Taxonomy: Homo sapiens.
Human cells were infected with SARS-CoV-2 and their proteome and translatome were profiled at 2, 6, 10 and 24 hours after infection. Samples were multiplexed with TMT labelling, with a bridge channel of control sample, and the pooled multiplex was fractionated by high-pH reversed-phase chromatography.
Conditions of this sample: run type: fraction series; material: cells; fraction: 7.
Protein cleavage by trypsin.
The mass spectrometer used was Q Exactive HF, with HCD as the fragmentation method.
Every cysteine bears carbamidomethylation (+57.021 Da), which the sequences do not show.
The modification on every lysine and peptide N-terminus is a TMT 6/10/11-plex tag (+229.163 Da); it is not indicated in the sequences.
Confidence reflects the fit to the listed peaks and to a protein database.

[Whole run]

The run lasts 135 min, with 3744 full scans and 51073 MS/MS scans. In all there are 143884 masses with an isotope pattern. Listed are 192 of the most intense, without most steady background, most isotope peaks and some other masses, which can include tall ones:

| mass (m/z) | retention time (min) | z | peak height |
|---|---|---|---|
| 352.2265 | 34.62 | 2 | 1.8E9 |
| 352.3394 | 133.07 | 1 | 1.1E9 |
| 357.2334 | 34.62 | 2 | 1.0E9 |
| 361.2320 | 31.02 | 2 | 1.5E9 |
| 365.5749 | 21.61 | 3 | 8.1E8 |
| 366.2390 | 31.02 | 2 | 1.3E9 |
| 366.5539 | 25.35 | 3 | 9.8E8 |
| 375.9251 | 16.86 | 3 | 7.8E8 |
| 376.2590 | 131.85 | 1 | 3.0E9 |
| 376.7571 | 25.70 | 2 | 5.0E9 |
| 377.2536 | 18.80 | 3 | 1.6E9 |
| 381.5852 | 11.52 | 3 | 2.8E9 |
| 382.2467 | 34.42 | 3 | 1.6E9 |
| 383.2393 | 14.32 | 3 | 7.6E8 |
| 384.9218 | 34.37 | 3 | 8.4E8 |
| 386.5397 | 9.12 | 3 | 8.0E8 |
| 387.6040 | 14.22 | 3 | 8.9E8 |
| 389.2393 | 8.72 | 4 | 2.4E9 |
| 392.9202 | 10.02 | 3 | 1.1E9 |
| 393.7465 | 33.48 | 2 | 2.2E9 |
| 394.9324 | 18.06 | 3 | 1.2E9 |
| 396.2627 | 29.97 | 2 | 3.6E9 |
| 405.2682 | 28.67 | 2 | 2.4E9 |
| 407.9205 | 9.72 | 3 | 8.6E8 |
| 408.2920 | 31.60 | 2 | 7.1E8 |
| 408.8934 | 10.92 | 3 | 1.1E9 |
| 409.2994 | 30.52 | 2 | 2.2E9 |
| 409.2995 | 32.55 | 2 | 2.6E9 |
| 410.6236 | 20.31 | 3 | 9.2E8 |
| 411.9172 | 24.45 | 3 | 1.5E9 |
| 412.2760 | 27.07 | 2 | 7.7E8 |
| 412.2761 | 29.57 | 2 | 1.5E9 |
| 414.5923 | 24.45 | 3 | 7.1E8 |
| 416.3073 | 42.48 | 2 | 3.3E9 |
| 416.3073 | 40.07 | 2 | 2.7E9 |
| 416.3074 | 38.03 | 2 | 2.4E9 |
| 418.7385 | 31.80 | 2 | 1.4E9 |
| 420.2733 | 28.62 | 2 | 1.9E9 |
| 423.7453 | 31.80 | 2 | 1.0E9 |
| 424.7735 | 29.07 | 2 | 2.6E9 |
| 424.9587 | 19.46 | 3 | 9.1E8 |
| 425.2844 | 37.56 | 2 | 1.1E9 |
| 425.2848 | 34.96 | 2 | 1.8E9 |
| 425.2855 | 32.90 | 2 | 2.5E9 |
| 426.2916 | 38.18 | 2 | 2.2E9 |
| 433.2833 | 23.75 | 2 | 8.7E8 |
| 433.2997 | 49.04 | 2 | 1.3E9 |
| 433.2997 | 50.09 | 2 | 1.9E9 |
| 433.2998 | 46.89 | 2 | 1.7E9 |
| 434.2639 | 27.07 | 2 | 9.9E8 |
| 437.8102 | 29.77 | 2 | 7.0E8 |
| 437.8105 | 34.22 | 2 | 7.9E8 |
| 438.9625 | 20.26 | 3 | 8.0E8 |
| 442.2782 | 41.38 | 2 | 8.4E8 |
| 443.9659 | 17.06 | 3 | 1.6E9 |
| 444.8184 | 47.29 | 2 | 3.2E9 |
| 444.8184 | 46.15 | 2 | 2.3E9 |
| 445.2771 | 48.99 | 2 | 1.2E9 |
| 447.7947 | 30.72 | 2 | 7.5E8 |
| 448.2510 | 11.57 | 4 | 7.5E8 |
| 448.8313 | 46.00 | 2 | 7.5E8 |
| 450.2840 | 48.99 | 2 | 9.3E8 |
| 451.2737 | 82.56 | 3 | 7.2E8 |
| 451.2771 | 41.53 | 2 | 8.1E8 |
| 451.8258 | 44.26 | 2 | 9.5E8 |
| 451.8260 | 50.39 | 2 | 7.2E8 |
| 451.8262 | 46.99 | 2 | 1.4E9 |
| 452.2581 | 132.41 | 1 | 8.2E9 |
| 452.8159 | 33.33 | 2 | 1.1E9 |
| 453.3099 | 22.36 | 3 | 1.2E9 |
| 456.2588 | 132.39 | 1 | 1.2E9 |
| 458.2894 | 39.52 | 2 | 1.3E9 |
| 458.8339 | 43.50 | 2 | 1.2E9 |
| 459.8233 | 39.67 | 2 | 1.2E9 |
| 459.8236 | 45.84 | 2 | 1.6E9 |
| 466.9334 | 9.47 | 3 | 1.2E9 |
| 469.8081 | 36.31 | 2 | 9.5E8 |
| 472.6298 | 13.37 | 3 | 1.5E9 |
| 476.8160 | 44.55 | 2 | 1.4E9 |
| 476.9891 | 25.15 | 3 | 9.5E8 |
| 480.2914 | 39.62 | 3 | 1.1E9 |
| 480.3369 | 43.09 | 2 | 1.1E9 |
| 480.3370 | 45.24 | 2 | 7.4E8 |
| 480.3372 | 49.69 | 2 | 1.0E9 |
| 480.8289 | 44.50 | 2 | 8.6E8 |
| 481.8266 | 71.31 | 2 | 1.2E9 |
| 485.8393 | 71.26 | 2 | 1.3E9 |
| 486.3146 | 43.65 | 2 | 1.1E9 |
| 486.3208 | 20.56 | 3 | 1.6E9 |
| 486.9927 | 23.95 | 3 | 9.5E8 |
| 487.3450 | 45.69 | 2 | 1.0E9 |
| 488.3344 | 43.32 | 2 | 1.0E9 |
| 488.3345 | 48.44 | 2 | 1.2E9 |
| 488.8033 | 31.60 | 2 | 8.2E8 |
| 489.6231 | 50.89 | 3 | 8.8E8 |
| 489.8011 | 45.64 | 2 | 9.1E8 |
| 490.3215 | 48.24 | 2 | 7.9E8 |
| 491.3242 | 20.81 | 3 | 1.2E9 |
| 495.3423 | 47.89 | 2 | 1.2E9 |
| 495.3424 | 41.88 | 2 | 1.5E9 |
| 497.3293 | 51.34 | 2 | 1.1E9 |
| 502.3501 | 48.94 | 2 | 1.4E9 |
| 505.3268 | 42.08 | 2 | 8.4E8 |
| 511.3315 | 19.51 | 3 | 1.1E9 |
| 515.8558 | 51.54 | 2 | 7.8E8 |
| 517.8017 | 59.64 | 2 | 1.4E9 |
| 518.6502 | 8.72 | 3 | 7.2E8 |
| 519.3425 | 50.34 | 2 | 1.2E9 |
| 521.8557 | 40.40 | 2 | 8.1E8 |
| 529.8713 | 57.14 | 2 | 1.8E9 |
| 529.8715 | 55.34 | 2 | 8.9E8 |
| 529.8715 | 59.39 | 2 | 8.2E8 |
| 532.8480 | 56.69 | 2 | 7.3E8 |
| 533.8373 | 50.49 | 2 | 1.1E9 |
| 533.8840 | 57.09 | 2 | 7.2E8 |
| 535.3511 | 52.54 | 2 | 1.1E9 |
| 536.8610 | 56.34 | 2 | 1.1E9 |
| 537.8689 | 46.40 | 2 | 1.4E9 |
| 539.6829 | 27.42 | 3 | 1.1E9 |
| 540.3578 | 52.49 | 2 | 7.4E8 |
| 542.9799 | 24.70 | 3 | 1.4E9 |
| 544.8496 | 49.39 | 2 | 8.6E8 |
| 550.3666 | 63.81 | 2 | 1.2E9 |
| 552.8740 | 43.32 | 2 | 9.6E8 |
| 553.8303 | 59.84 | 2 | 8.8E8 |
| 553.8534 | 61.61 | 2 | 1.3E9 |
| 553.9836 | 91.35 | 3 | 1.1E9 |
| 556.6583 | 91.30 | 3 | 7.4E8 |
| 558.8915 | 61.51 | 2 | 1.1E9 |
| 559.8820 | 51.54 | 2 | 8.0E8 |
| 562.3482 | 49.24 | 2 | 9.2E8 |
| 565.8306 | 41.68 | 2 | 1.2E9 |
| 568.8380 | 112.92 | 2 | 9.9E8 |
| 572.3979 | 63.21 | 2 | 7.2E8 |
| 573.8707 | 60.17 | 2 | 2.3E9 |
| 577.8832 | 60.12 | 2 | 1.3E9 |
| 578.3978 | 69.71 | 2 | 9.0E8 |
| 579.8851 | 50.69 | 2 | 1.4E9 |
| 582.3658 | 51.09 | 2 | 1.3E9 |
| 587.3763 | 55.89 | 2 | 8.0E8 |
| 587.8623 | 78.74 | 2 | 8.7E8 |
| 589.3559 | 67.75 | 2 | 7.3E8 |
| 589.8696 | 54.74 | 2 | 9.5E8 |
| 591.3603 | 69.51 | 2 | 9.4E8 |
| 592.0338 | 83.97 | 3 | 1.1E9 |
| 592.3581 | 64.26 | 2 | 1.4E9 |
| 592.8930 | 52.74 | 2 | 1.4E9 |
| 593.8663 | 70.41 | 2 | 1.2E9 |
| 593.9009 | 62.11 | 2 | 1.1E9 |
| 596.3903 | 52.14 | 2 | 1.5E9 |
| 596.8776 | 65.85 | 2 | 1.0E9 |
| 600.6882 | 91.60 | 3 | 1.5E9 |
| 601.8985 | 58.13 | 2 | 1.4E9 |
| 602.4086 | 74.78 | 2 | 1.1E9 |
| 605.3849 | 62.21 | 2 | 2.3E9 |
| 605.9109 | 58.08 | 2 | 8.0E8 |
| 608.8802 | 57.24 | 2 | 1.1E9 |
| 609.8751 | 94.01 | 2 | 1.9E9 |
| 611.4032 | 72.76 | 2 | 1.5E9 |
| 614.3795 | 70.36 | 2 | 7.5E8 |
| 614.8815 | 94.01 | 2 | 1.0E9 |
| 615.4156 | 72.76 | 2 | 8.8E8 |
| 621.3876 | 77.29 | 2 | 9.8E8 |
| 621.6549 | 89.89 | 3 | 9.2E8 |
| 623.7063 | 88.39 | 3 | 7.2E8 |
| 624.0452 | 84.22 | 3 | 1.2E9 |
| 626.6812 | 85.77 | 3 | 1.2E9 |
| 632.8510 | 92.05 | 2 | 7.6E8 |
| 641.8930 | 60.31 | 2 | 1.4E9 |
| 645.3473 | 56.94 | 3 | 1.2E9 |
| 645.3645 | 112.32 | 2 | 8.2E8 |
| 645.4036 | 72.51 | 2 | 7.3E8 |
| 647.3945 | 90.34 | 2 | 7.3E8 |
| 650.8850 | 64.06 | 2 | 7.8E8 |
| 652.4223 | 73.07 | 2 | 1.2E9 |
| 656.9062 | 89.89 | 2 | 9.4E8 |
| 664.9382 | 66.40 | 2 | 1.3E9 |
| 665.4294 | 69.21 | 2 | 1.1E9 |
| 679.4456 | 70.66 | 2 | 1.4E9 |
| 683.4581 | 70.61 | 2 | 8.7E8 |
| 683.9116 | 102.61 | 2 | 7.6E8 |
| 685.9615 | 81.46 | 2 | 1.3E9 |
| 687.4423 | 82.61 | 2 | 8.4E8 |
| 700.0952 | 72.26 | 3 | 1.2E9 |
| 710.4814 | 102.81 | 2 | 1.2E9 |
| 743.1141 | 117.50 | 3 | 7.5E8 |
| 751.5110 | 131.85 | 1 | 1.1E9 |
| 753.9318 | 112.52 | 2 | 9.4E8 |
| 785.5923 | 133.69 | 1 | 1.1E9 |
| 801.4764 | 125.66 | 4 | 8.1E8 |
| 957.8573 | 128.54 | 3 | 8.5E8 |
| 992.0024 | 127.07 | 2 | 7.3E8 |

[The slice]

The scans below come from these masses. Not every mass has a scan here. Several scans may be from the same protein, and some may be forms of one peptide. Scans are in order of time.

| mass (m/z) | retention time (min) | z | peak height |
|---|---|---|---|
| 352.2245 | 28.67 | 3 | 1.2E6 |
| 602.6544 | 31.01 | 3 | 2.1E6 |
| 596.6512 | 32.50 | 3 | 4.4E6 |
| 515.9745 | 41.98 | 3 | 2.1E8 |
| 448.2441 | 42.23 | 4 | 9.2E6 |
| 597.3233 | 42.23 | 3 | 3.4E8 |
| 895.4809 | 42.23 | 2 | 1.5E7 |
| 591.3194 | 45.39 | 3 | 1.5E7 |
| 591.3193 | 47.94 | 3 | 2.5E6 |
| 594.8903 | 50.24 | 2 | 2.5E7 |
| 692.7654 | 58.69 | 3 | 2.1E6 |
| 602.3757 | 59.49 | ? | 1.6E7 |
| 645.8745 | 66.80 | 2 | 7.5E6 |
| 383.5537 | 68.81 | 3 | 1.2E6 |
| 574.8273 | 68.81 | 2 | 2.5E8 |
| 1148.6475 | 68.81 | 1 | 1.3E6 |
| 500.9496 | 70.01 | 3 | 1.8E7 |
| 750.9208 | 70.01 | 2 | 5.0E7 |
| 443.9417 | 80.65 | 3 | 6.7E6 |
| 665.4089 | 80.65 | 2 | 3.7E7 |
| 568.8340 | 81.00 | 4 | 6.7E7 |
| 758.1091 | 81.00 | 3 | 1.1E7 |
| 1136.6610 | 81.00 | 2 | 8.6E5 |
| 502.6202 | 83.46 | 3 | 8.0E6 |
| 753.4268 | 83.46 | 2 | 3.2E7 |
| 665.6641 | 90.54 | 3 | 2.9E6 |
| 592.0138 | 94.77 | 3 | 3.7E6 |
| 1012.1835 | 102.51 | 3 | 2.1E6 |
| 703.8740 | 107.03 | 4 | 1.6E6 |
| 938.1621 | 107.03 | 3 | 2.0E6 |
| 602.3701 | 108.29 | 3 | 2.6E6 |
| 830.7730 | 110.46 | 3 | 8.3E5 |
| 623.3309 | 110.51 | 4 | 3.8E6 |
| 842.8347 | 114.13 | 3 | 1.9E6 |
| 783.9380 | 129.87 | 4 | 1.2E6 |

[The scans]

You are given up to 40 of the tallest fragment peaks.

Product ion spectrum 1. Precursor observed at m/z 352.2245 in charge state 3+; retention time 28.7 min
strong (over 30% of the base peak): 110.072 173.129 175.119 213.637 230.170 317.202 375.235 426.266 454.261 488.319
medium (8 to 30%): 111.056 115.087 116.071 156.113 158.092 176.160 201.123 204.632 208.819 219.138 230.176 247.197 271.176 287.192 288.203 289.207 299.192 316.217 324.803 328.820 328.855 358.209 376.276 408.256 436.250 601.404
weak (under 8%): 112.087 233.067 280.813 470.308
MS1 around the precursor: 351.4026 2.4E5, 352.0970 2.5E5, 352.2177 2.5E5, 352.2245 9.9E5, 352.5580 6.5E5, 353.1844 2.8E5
Match: SHILSIR - 99%
Protein: Lymphocyte antigen 75 (LY75, O60449)
Fragment matches: 110.072 immonium H | 112.087 immonium R-17 | 158.092 y1-17 | 173.129 internal LS-28 | 175.119 y1 | 201.123 internal LS | 230.170 cleaved tag | 271.176 y2-17 | 288.203 y2 | 289.207 a1 | 317.202 b1 | 358.209 y3-17 | 375.235 y3 | 426.266 a2 | 436.250 b2-18 | 454.261 b2 | 470.308 y4-18 | 488.319 y4 | 601.404 y5

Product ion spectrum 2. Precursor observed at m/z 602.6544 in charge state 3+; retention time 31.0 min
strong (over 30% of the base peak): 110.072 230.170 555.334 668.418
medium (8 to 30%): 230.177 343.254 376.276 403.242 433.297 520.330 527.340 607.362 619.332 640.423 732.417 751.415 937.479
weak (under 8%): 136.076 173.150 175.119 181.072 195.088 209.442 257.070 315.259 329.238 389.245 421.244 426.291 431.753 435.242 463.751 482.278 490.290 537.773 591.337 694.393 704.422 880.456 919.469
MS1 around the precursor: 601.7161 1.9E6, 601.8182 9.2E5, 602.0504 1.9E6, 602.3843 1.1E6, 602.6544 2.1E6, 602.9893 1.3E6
Match: LM[Oxidation]ELHGEGSSSGK - 99%
Protein: Small ribosomal subunit protein eS1 (RPS3A, P61247)
Fragment matches: 110.072 immonium H | 195.088 internal HG | 230.170 cleaved tag | 315.259 a1 | 343.254 b1 | 376.276 y1 | 426.291 b2-64 | 433.297 y2 | 435.242 b5^2+ | 463.751 b6^2+ | 490.290 b2 | 520.330 y3 | 537.773 y9^2+ | 555.334 b3-64 | 591.337 a3 | 607.362 y4 | 619.332 b3 | 668.418 b4-64 | 694.393 y5 | 704.422 a4 | 732.417 b4 | 751.415 y6 | 880.456 y7 | 919.469 y8-18 | 937.479 y8

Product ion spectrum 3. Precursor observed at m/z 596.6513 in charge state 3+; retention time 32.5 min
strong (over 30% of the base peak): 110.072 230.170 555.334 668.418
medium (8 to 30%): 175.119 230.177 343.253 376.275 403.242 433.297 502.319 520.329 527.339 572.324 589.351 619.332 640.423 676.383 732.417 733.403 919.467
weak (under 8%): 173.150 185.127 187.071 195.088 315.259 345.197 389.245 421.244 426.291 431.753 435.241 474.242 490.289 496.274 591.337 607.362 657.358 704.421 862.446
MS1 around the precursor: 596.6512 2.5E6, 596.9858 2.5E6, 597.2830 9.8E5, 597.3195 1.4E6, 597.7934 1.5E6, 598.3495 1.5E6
Match: LM[Oxidation]ELHGEGSS[Dehydrated]SGK - 40% / LM[Oxidation]ELHGEGS[Dehydrated]SSGK - 35% / LM[Oxidation]ELHGEGSSS[Dehydrated]GK - 15%
The doubt is over which residue is modified.
Protein: Small ribosomal subunit protein eS1 (RPS3A, P61247)
Fragment matches (first sequence): 110.072 immonium H | 187.071 internal GE | 195.088 internal HG | 230.170 cleaved tag | 315.259 a1 | 343.253 b1 | 376.275 y1 | 426.291 b2-64 | 433.297 y2 | 435.241 b5^2+ | 490.289 b2 | 502.319 y3-18 | 520.329 y3 | 555.334 b3-64 | 572.324 y4-17 | 589.351 y4 | 591.337 a3 | 619.332 b3 | 668.418 b4-64 | 676.383 y5 | 704.421 a4 | 732.417 b4 | 733.403 y6 | 862.446 y7 | 919.467 y8

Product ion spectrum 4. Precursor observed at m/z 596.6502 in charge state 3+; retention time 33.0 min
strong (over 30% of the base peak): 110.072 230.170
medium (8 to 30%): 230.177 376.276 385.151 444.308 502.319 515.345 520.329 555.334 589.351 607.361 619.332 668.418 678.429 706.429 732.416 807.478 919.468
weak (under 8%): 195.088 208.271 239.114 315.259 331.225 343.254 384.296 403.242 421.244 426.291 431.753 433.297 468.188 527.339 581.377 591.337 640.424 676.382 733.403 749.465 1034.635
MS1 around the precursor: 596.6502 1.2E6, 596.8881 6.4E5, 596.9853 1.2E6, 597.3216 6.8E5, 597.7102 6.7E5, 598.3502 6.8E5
Match: none found

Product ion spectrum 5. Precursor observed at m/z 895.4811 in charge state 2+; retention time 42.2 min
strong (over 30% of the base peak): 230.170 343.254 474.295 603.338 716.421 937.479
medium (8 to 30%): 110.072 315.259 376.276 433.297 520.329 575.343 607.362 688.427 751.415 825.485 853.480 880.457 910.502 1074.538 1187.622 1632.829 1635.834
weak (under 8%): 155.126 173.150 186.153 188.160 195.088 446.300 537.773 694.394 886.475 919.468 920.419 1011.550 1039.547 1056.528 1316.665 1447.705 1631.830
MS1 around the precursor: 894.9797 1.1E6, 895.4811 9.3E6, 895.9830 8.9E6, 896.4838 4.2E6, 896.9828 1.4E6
Relative to scan 2, the neutral mass is about 15.99 Da lighter. Recurring here: that scan's y2, y3, y4, y5, y6, y7, y8 and y9^2+. Moved by the same mass: scan 2's b2 to 474.295, b3 to 603.338, b4 to 716.421.
Match: LMELHGEGSSSGK - 99%
Protein: Small ribosomal subunit protein eS1 (RPS3A, P61247)
Fragment matches: 110.072 immonium H | 195.088 internal HG | 230.170 cleaved tag | 315.259 a1 | 343.254 b1 | 376.276 y1 | 433.297 y2 | 446.300 a2 | 474.295 b2 | 520.329 y3 | 537.773 y9^2+ | 575.343 a3 | 603.338 b3 | 607.362 y4 | 688.427 a4 | 694.394 y5 | 716.421 b4 | 751.415 y6 | 825.485 a5 | 853.480 b5 | 880.457 y7 | 886.475 parent-18^2+ | 910.502 b6 | 919.468 y8-18 | 937.479 y8 | 1011.550 a7 | 1039.547 b7 | 1056.528 y9-18 | 1074.538 y9 | 1187.622 y10 | 1316.665 y11 | 1447.705 y12

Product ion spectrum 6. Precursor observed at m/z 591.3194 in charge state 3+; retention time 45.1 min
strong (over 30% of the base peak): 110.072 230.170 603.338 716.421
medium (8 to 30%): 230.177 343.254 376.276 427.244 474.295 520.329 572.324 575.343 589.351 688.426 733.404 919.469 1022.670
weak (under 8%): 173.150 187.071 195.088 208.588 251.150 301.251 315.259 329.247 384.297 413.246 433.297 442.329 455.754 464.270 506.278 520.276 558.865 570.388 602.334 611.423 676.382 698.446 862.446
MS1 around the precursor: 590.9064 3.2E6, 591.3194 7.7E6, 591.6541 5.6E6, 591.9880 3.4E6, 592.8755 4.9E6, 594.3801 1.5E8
Against scan 5, the neutral mass is about 18.01 Da lighter. Recurring here: that scan's b1, b2, b3, b4, y1, y2 and y3. Moved by the same mass: scan 5's y4 to 589.351, y5 to 676.382, y6 to 733.404, y7 to 862.446, y8 to 919.469.
Match: LMELHGEGSS[Dehydrated]SGK - 85%
Protein: Small ribosomal subunit protein eS1 (RPS3A, P61247)
Fragment matches: 110.072 immonium H | 187.071 internal GE | 195.088 internal HG | 230.170 cleaved tag | 251.150 internal LH | 315.259 a1 | 343.254 b1 | 376.276 y1 | 427.244 b5^2+ | 433.297 y2 | 455.754 b6^2+ | 474.295 b2 | 520.276 b7^2+ | 520.329 y3 | 572.324 y4-17 | 575.343 a3 | 589.351 y4 | 603.338 b3 | 676.382 y5 | 688.426 a4 | 716.421 b4 | 733.404 y6 | 862.446 y7 | 919.469 y8

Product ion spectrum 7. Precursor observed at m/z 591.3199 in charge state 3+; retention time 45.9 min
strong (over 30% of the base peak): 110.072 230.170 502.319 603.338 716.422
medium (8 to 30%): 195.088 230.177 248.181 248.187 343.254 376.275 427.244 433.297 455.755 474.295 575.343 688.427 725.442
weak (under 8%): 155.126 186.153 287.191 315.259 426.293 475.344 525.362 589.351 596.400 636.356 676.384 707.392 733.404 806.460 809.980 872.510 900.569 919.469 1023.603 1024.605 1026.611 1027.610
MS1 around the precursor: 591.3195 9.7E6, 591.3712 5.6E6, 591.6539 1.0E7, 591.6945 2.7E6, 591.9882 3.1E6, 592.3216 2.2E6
The same precursor as scan 6. A modification may sit on another residue here, which would move the fragments between the two sites. Recurring here: scan 6's b5^2+, b6^2+, y1, y2, y4, y5, y6 and y8.
Match: LMELHGEGSSS[Dehydrated]GK - 85%
Protein: Small ribosomal subunit protein eS1 (RPS3A, P61247)
Fragment matches: 110.072 immonium H | 195.088 internal HG | 230.170 cleaved tag | 315.259 a1 | 343.254 b1 | 376.275 y1 | 427.244 b5^2+ | 433.297 y2 | 455.755 b6^2+ | 474.295 b2 | 502.319 y3 | 575.343 a3 | 589.351 y4 | 603.338 b3 | 676.384 y5 | 688.427 a4 | 716.422 b4 | 733.404 y6 | 919.469 y8

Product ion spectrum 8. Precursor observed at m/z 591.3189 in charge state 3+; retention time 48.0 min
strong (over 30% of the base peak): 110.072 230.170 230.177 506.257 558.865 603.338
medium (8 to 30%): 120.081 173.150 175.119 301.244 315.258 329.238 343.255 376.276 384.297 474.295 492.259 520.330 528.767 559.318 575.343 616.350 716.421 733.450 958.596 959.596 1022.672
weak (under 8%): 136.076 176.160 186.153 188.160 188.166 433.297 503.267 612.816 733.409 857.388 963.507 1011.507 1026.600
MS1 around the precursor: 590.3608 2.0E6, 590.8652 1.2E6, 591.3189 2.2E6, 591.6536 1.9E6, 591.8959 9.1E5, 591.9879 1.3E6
Match: LMELHGEGS[Dehydrated]SSGK - 45% / LMELHGEGSS[Dehydrated]SGK - 45%
The doubt is over which residue is modified.
Protein: Small ribosomal subunit protein eS1 (RPS3A, P61247)
Fragment matches (first sequence): 110.072 immonium H | 230.170 cleaved tag | 315.258 a1 | 343.255 b1 | 376.276 y1 | 433.297 y2 | 474.295 b2 | 520.330 y3 | 528.767 y9^2+ | 575.343 a3 | 603.338 b3 | 716.421 b4 | 733.409 y6

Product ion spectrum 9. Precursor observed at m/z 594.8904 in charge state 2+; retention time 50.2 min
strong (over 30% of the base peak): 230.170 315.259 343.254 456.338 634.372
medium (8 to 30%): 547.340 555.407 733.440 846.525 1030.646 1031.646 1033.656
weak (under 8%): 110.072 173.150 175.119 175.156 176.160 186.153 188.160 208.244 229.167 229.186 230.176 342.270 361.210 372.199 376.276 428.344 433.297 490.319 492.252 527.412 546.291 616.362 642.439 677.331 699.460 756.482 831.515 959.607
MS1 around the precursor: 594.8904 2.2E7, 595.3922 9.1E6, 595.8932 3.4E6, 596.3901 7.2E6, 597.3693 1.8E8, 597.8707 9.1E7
Match: ILVSGGGK - 99%
Protein: Alanine aminotransferase 2 (GPT2, Q8TD30)
Fragment matches: 230.170 cleaved tag | 315.259 a1 | 343.254 b1 | 376.276 y1 | 428.344 a2 | 433.297 y2 | 456.338 b2 | 490.319 y3 | 527.412 a3 | 547.340 y4 | 555.407 b3 | 616.362 y5-18 | 634.372 y5 | 642.439 b4 | 699.460 b5 | 733.440 y6 | 756.482 b6 | 846.525 y7

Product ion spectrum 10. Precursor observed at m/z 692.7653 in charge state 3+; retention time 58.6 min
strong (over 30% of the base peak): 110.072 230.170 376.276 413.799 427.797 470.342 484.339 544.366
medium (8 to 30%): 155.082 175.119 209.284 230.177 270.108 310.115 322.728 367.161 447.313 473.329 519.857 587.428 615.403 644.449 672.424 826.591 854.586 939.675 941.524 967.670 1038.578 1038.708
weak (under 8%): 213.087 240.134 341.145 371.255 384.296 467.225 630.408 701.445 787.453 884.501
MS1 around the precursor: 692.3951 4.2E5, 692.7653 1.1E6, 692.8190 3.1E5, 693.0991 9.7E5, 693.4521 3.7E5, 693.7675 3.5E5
Match: KGPLIAPGPDGAPAK - 99%
Protein: Sodium- and chloride-dependent creatine transporter 1 (SLC6A8, P48029)
Fragment matches: 155.082 internal GP | 213.087 internal PD | 230.170 cleaved tag | 240.134 internal APA | 270.108 internal GPD | 322.728 b2^2+ | 341.145 internal PDGA | 367.161 internal PGPD | 371.255 b3^2+ | 376.276 y1 | 427.797 b4^2+ | 447.313 y2 | 484.339 b5^2+ | 519.857 b6^2+ | 544.366 y3 | 587.428 b1 | 615.403 y4 | 644.449 b2 | 672.424 y5 | 787.453 y6 | 826.591 a4 | 854.586 b4 | 884.501 y7 | 939.675 a5 | 941.524 y8 | 967.670 b5 | 1038.578 y9 | 1038.708 b6

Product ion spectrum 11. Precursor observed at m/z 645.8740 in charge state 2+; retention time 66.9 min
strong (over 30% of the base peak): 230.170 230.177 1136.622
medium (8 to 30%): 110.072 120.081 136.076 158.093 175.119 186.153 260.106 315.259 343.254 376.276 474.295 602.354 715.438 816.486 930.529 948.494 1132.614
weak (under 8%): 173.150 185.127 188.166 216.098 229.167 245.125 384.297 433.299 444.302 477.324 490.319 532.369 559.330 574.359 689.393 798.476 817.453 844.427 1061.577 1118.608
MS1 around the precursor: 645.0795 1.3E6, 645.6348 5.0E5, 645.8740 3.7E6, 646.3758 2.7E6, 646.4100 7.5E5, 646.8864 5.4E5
Match: LMQLTNVSR - 99%
Protein: Ankycorbin (RAI14, Q9P0K7)
Fragment matches: 158.093 y1-17 | 175.119 y1 | 230.170 cleaved tag | 245.125 y2-17 | 315.259 a1 | 343.254 b1 | 474.295 b2 | 574.359 a3 | 602.354 b3 | 689.393 y6 | 715.438 b4 | 798.476 b5-18 | 816.486 b5 | 817.453 y7 | 930.529 b6 | 948.494 y8

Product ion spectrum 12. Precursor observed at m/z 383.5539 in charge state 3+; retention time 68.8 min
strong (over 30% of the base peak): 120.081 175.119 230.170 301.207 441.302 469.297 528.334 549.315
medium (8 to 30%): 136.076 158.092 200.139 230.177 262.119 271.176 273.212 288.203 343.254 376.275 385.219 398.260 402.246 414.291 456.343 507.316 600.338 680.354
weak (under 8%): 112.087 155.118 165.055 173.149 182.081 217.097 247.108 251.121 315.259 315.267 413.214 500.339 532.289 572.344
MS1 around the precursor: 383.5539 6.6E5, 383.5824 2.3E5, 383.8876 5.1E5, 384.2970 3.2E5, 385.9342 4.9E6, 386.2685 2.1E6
Match: APAMFNIR - 99%
Protein: Small ribosomal subunit protein eS1 (RPS3A, P61247)
Fragment matches: 112.087 immonium R-17 | 120.081 immonium F | 158.092 y1-17 | 175.119 y1 | 230.170 cleaved tag | 262.119 internal FN | 271.176 y2-17 | 273.212 a1 | 288.203 y2 | 301.207 b1 | 385.219 y3-17 | 398.260 b2 | 402.246 y3 | 441.302 a3 | 469.297 b3 | 532.289 y4-17 | 549.315 y4 | 572.344 a4 | 600.338 b4 | 680.354 y5

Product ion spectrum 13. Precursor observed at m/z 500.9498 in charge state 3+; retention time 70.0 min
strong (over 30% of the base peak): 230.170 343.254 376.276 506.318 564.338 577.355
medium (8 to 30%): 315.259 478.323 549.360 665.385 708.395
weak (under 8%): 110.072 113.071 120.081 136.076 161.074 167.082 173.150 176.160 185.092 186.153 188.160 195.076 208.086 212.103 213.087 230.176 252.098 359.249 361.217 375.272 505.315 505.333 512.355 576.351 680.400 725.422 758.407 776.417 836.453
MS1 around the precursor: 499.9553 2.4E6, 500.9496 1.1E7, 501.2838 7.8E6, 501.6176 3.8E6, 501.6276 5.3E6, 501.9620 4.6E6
Match: LYAMQTGMK - 99%
Protein: Vacuolar protein sorting-associated protein VTA1 homolog (VTA1, Q9NP79)
Fragment matches: 136.076 immonium Y | 230.170 cleaved tag | 315.259 a1 | 343.254 b1 | 359.249 y1-17 | 376.276 y1 | 478.323 a2 | 506.318 b2 | 549.360 a3 | 564.338 y3 | 577.355 b3 | 665.385 y4 | 680.400 a4 | 708.395 b4 | 776.417 y5-17 | 836.453 b5

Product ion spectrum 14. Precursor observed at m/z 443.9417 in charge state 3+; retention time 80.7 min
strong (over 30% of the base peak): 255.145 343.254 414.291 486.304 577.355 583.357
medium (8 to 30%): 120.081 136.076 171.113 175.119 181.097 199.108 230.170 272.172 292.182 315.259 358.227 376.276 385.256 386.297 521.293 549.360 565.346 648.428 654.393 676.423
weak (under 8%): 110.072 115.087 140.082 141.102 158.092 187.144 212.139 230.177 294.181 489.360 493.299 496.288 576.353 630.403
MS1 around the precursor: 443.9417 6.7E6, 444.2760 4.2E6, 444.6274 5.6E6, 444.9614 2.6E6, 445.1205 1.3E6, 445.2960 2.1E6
Match: LAYVAPTIPR - 99%
Protein: Protein phosphatase 1 regulatory subunit 12A (PPP1R12A, O14974)
Fragment matches: 136.076 immonium Y | 158.092 y1-17 | 171.113 internal VA | 175.119 y1 | 181.097 internal PT-18 | 199.108 internal PT | 230.170 cleaved tag | 255.145 y2-17 | 272.172 y2 | 292.182 y5^2+ | 315.259 a1 | 343.254 b1 | 385.256 y3 | 386.297 a2 | 414.291 b2 | 486.304 y4 | 549.360 a3 | 565.346 y5-18 | 577.355 b3 | 583.357 y5 | 648.428 a4 | 654.393 y6 | 676.423 b4

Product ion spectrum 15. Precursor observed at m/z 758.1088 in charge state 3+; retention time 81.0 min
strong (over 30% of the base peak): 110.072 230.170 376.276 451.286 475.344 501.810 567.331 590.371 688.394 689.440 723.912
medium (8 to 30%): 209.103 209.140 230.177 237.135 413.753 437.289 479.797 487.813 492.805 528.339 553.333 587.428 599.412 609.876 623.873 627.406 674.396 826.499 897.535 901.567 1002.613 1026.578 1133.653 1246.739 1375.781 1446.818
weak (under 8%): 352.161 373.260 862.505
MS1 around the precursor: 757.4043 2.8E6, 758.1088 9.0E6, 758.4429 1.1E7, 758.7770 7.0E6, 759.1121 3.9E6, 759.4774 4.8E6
Match: KWQTMIEAHVDVK - 99%
Protein: Small ribosomal subunit protein eS1 (RPS3A, P61247)
Fragment matches: 110.072 immonium H | 209.103 internal AH | 209.140 internal HV-28 | 230.170 cleaved tag | 237.135 internal HV | 352.161 internal HVD | 376.276 y1 | 413.753 y5^2+ | 451.286 b3^2+ | 475.344 y2 | 492.805 b4-18^2+ | 501.810 b4^2+ | 567.331 b5^2+ | 587.428 b1 | 590.371 y3 | 623.873 b6^2+ | 688.394 b7^2+ | 689.440 y4 | 723.912 b8^2+ | 826.499 y5 | 897.535 y6 | 901.567 b3 | 1002.613 b4 | 1026.578 y7 | 1133.653 b5 | 1246.739 b6 | 1375.781 b7 | 1446.818 b8

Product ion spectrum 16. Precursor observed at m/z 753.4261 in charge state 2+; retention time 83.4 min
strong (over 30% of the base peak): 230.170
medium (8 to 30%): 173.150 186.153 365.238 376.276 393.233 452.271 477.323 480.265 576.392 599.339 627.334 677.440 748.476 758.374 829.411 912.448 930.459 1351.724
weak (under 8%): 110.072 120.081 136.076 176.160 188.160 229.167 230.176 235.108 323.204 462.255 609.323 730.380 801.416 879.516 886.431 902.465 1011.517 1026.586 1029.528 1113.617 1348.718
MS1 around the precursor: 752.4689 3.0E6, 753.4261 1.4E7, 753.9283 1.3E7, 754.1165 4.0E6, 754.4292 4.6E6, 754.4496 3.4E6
Match: YSFMATVTK - 99%
Protein: S-adenosylhomocysteine hydrolase-like protein 1 (AHCYL1, O43865)
Fragment matches: 120.081 immonium F | 136.076 immonium Y | 230.170 cleaved tag | 235.108 internal SF | 365.238 a1 | 376.276 y1 | 393.233 b1 | 452.271 a2 | 462.255 b2-18 | 477.323 y2 | 480.265 b2 | 576.392 y3 | 599.339 a3 | 609.323 b3-18 | 627.334 b3 | 677.440 y4 | 730.380 a4 | 748.476 y5 | 758.374 b4 | 801.416 a5 | 829.411 b5 | 879.516 y6 | 902.465 a6 | 912.448 b6-18 | 930.459 b6 | 1011.517 b7-18 | 1026.586 y7 | 1029.528 b7 | 1113.617 y8

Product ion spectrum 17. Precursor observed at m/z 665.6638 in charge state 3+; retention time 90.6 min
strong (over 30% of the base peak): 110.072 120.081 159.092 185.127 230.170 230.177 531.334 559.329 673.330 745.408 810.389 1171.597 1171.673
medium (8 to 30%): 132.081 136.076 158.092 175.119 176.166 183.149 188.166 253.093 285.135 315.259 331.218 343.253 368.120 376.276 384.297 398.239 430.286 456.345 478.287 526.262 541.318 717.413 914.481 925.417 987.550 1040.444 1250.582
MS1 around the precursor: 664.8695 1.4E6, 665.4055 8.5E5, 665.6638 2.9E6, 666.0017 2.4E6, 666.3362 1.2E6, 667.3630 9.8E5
Match: ISEWPIDDHFTYSR - 99%
Protein: Lymphocyte antigen 75 (LY75, O60449)
Fragment matches: 110.072 immonium H | 120.081 immonium F | 136.076 immonium Y | 158.092 y1-17 | 159.092 immonium W | 175.119 y1 | 230.170 cleaved tag | 253.093 internal DH | 285.135 internal HF | 315.259 a1 | 343.253 b1 | 368.120 internal DDH | 430.286 b2 | 526.262 y4 | 531.334 a3 | 541.318 b3-18 | 559.329 b3 | 673.330 y5 | 717.413 a4 | 745.408 b4 | 810.389 y6 | 925.417 y7 | 1040.444 y8 | 1250.582 y10

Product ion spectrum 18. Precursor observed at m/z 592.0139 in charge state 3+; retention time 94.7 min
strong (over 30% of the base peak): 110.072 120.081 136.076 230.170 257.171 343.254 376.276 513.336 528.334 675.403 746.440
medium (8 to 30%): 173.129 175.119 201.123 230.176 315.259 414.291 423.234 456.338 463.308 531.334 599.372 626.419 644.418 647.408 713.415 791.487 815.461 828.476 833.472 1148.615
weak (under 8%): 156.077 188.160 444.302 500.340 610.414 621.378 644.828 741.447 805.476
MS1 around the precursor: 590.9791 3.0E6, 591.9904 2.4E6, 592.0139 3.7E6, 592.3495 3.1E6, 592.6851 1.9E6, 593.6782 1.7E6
Match: LANFASLSDLHK - 99%
Protein: Acyl-coenzyme A diphosphatase NUDT19 (NUDT19, A8MXV4)
Fragment matches: 110.072 immonium H | 120.081 immonium F | 173.129 internal SL-28 | 201.123 internal SL | 230.170 cleaved tag | 257.171 y2^2+ | 315.259 a1 | 343.254 b1 | 376.276 y1 | 414.291 b2 | 500.340 a3 | 513.336 y2 | 528.334 b3 | 626.419 y3 | 647.408 a4 | 675.403 b4 | 741.447 y4 | 746.440 b5 | 805.476 a6 | 815.461 b6-18 | 828.476 y5 | 833.472 b6 | 1148.615 b9

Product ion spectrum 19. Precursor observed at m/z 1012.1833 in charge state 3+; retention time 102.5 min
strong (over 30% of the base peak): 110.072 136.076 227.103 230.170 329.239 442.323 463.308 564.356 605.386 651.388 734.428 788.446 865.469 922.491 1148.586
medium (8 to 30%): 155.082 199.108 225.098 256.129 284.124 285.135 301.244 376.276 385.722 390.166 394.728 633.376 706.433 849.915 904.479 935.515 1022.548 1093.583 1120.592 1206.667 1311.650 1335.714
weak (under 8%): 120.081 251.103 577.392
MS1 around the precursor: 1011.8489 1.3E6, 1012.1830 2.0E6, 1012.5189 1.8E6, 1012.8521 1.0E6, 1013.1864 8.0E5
Match: VLYEMGPEYSSNVELASFHSTSK isolated at M+1 - 99%
Protein: Alanine aminotransferase 2 (GPT2, Q8TD30)
Fragment matches: 110.072 immonium H | 120.081 immonium F | 136.076 immonium Y | 155.082 internal GP | 199.108 internal PE-28 | 225.098 internal HS | 227.103 internal PE | 230.170 cleaved tag | 251.103 internal YS | 284.124 internal GPE | 285.135 internal FH | 301.244 a1 | 329.239 b1 | 376.276 y1 | 385.722 y5-18^2+ | 390.166 internal PEY | 394.728 y5^2+ | 442.323 b2 | 463.308 y2 | 564.356 y3 | 577.392 a3 | 605.386 b3 | 633.376 y4-18 | 651.388 y4 | 706.433 a4 | 734.428 b4 | 788.446 y5 | 865.469 b5 | 904.479 b6-18 | 922.491 b6 | 935.515 y6 | 1022.548 y7 | 1093.583 y8 | 1120.592 a8 | 1148.586 b8 | 1206.667 y9 | 1311.650 b9 | 1335.714 y10

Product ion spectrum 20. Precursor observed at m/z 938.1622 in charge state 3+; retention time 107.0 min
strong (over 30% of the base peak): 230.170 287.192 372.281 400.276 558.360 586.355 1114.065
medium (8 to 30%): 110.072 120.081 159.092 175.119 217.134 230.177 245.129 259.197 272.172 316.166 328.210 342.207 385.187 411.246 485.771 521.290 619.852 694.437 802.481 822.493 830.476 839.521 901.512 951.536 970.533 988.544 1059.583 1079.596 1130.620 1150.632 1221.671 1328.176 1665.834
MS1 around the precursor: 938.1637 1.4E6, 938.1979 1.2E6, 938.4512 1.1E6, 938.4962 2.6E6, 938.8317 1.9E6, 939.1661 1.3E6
Match: GLWPFASAAGGGGSEAAGAEQALVRPR - 90%
Protein: Tumor suppressor candidate 2 (TUSC2, O75896)
Fragment matches: 120.081 immonium F | 159.092 immonium W | 175.119 y1 | 217.134 internal PF-28 | 230.170 cleaved tag | 245.129 internal PF | 259.197 a1 | 272.172 y2 | 287.192 b1 | 316.166 internal PFA | 372.281 a2 | 400.276 b2 | 411.246 y3-17 | 558.360 a3 | 586.355 b3 | 619.852 y12^2+ | 694.437 y6-17 | 802.481 a5 | 822.493 y7-17 | 830.476 b5 | 839.521 y7 | 901.512 b6 | 951.536 y8-17 | 970.533 b7-18 | 988.544 b7 | 1059.583 b8 | 1079.596 y10-17 | 1114.065 y24^2+ | 1130.620 b9 | 1150.632 y11-17 | 1221.671 y12-17 | 1665.834 y18-17

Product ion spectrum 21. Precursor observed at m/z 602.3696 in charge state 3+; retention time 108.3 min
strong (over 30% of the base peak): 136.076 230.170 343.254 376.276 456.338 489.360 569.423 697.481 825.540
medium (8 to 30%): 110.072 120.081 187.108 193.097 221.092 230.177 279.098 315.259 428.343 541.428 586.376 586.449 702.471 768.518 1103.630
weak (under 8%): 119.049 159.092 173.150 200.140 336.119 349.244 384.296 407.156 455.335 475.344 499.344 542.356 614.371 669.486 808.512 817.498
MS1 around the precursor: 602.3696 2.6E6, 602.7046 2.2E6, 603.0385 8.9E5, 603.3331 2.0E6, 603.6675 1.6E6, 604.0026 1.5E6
Match: LLIQAGYDVNIK - 99%
Protein: Protein phosphatase 1 regulatory subunit 12A (PPP1R12A, O14974)
Fragment matches: 136.076 immonium Y | 193.097 internal GY-28 | 221.092 internal GY | 230.170 cleaved tag | 279.098 internal YD | 315.259 a1 | 336.119 internal GYD | 343.254 b1 | 376.276 y1 | 407.156 internal AGYD | 428.343 a2 | 456.338 b2 | 489.360 y2 | 541.428 a3 | 569.423 b3 | 586.376 y3-17 | 669.486 a4 | 697.481 b4 | 702.471 y4 | 768.518 b5 | 808.512 b6-17 | 817.498 y5 | 825.540 b6 | 1103.630 b8

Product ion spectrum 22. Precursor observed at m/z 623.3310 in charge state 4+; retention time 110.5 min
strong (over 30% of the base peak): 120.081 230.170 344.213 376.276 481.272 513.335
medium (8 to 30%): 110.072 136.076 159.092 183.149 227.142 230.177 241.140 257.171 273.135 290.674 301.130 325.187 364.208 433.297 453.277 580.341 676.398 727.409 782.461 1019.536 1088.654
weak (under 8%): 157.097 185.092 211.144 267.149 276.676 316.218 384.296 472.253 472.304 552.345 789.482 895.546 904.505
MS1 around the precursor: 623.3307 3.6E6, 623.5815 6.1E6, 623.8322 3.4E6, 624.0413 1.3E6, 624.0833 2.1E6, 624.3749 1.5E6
Match: NHVFFSPINWDDLYHK - 99%
Protein: Serine/threonine-protein kinase Sgk2 (SGK2, Q9HBY8)
Fragment matches: 110.072 immonium H | 120.081 immonium F | 136.076 immonium Y | 157.097 internal SP-28 | 159.092 immonium W | 183.149 internal PI-28 | 185.092 internal SP | 211.144 internal PI | 230.170 cleaved tag | 241.140 b2^2+ | 257.171 y2^2+ | 273.135 internal NW-28 | 290.674 b3^2+ | 301.130 internal NW | 316.218 a1 | 325.187 internal PIN | 344.213 b1 | 364.208 b4^2+ | 376.276 y1 | 453.277 a2 | 472.253 b6-18^2+ | 481.272 b2 | 513.335 y2 | 552.345 a3 | 580.341 b3 | 676.398 y3 | 727.409 b4 | 789.482 y4 | 904.505 y5 | 1019.536 y6

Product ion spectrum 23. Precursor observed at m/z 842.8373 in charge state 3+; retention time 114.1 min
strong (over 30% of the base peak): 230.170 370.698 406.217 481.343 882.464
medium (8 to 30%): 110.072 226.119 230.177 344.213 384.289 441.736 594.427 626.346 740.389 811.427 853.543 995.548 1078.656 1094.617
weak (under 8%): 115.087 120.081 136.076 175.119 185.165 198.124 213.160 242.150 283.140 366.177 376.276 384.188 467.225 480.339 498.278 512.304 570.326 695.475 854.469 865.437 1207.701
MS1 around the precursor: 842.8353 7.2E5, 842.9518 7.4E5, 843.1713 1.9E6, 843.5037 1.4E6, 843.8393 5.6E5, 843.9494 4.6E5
Match: none found

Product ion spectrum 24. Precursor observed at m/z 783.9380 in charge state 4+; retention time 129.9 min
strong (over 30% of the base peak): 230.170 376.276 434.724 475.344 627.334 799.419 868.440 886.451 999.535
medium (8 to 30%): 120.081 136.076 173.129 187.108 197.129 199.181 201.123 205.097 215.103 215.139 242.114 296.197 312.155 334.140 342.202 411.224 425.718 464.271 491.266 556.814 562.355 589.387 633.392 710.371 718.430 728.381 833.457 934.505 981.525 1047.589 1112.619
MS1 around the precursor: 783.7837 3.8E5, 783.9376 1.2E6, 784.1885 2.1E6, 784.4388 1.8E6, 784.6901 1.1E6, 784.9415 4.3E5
Match: SFYTASLLIDVITVFGELTDENVK - 99%
Protein: Vacuolar protein sorting-associated protein VTA1 homolog (VTA1, Q9NP79)
Fragment matches: 120.081 immonium F | 136.076 immonium Y | 173.129 internal SL-28 | 187.108 internal DV-28 | 197.129 internal IT-18 | 201.123 internal SL | 205.097 internal FG | 215.103 internal DV | 215.139 internal IT | 230.170 cleaved tag | 334.140 internal FGE | 342.202 internal LID | 376.276 y1 | 464.271 b2 | 475.344 y2 | 589.387 y3 | 627.334 b3 | 710.371 b4-18 | 718.430 y4 | 728.381 b4 | 799.419 b5 | 833.457 y5 | 868.440 b6-18 | 886.451 b6 | 934.505 y6 | 981.525 b7-18 | 999.535 b7 | 1047.589 y7 | 1112.619 b8

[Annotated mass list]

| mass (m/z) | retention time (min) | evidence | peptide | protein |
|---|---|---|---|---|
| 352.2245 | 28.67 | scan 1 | SHILSIR | LY75 |
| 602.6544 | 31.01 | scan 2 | LM[Oxidation]ELHGEGSSSGK | RPS3A |
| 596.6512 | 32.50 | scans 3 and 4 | LM[Oxidation]ELHGEGSS[Dehydrated]SGK (site uncertain) | RPS3A |
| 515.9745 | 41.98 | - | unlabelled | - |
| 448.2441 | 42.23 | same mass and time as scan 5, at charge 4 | LMELHGEGSSSGK | RPS3A |
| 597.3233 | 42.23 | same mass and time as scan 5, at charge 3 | LMELHGEGSSSGK | RPS3A |
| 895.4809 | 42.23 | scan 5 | LMELHGEGSSSGK | RPS3A |
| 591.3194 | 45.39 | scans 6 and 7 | LMELHGEGSS[Dehydrated]SGK | RPS3A |
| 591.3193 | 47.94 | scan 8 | LMELHGEGS[Dehydrated]SSGK (site uncertain) | RPS3A |
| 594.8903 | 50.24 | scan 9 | ILVSGGGK | GPT2 |
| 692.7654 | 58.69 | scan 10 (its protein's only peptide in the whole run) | KGPLIAPGPDGAPAK | SLC6A8 (rests on one peptide) |
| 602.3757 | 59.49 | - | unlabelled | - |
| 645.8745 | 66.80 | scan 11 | LMQLTNVSR | RAI14 |
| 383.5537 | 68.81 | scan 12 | APAMFNIR | RPS3A |
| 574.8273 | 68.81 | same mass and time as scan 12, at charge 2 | APAMFNIR | RPS3A |
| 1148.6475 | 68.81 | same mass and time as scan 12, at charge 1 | APAMFNIR | RPS3A |
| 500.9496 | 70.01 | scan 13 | LYAMQTGMK | VTA1 |
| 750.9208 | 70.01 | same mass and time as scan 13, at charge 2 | LYAMQTGMK | VTA1 |
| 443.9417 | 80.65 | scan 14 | LAYVAPTIPR | PPP1R12A |
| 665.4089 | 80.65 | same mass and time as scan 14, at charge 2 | LAYVAPTIPR | PPP1R12A |
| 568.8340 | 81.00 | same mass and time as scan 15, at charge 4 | KWQTMIEAHVDVK | RPS3A |
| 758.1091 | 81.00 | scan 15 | KWQTMIEAHVDVK | RPS3A |
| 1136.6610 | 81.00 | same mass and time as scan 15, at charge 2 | KWQTMIEAHVDVK | RPS3A |
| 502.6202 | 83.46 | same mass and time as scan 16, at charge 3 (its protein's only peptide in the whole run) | YSFMATVTK | AHCYL1 (rests on one peptide) |
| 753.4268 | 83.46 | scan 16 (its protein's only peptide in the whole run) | YSFMATVTK | AHCYL1 (rests on one peptide) |
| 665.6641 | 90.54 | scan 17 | ISEWPIDDHFTYSR | LY75 |
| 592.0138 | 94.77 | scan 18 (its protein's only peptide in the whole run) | LANFASLSDLHK | NUDT19 (rests on one peptide) |
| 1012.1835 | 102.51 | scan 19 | VLYEMGPEYSSNVELASFHSTSK isolated at M+1 | GPT2 |
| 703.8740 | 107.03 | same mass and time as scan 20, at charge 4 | GLWPFASAAGGGGSEAAGAEQALVRPR | TUSC2 |
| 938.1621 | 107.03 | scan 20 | GLWPFASAAGGGGSEAAGAEQALVRPR | TUSC2 |
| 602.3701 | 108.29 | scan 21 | LLIQAGYDVNIK | PPP1R12A |
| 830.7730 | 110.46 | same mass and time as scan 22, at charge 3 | NHVFFSPINWDDLYHK | SGK2 |
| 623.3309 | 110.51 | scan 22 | NHVFFSPINWDDLYHK | SGK2 |
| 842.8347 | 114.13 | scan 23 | unlabelled | - |
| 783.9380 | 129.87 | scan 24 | SFYTASLLIDVITVFGELTDENVK | VTA1 |

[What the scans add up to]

- Scans 1 and 17: 2 peptides of Lymphocyte antigen 75 (LY75, O60449). These scans cover residues 877-890 and 1284-1290 of its 1722 residues.
- Scans 2, 3, 5, 6, 7, 8, 12 and 15: 3 peptides of Small ribosomal subunit protein eS1 (RPS3A, P61247). These scans cover residues 35-42, 116-128 and 228-240 of its 264 residues.
- Scans 9 and 19: 2 peptides of Alanine aminotransferase 2 (GPT2, Q8TD30). These scans cover residues 197-204 and 319-341 of its 523 residues.
- Scans 13 and 24: 2 peptides of Vacuolar protein sorting-associated protein VTA1 homolog (VTA1, Q9NP79). These scans cover residues 40-48 and 117-140 of its 307 residues.
- Scans 14 and 21: 2 peptides of Protein phosphatase 1 regulatory subunit 12A (PPP1R12A, O14974). These scans cover residues 217-228 and 494-503 of its 1030 residues.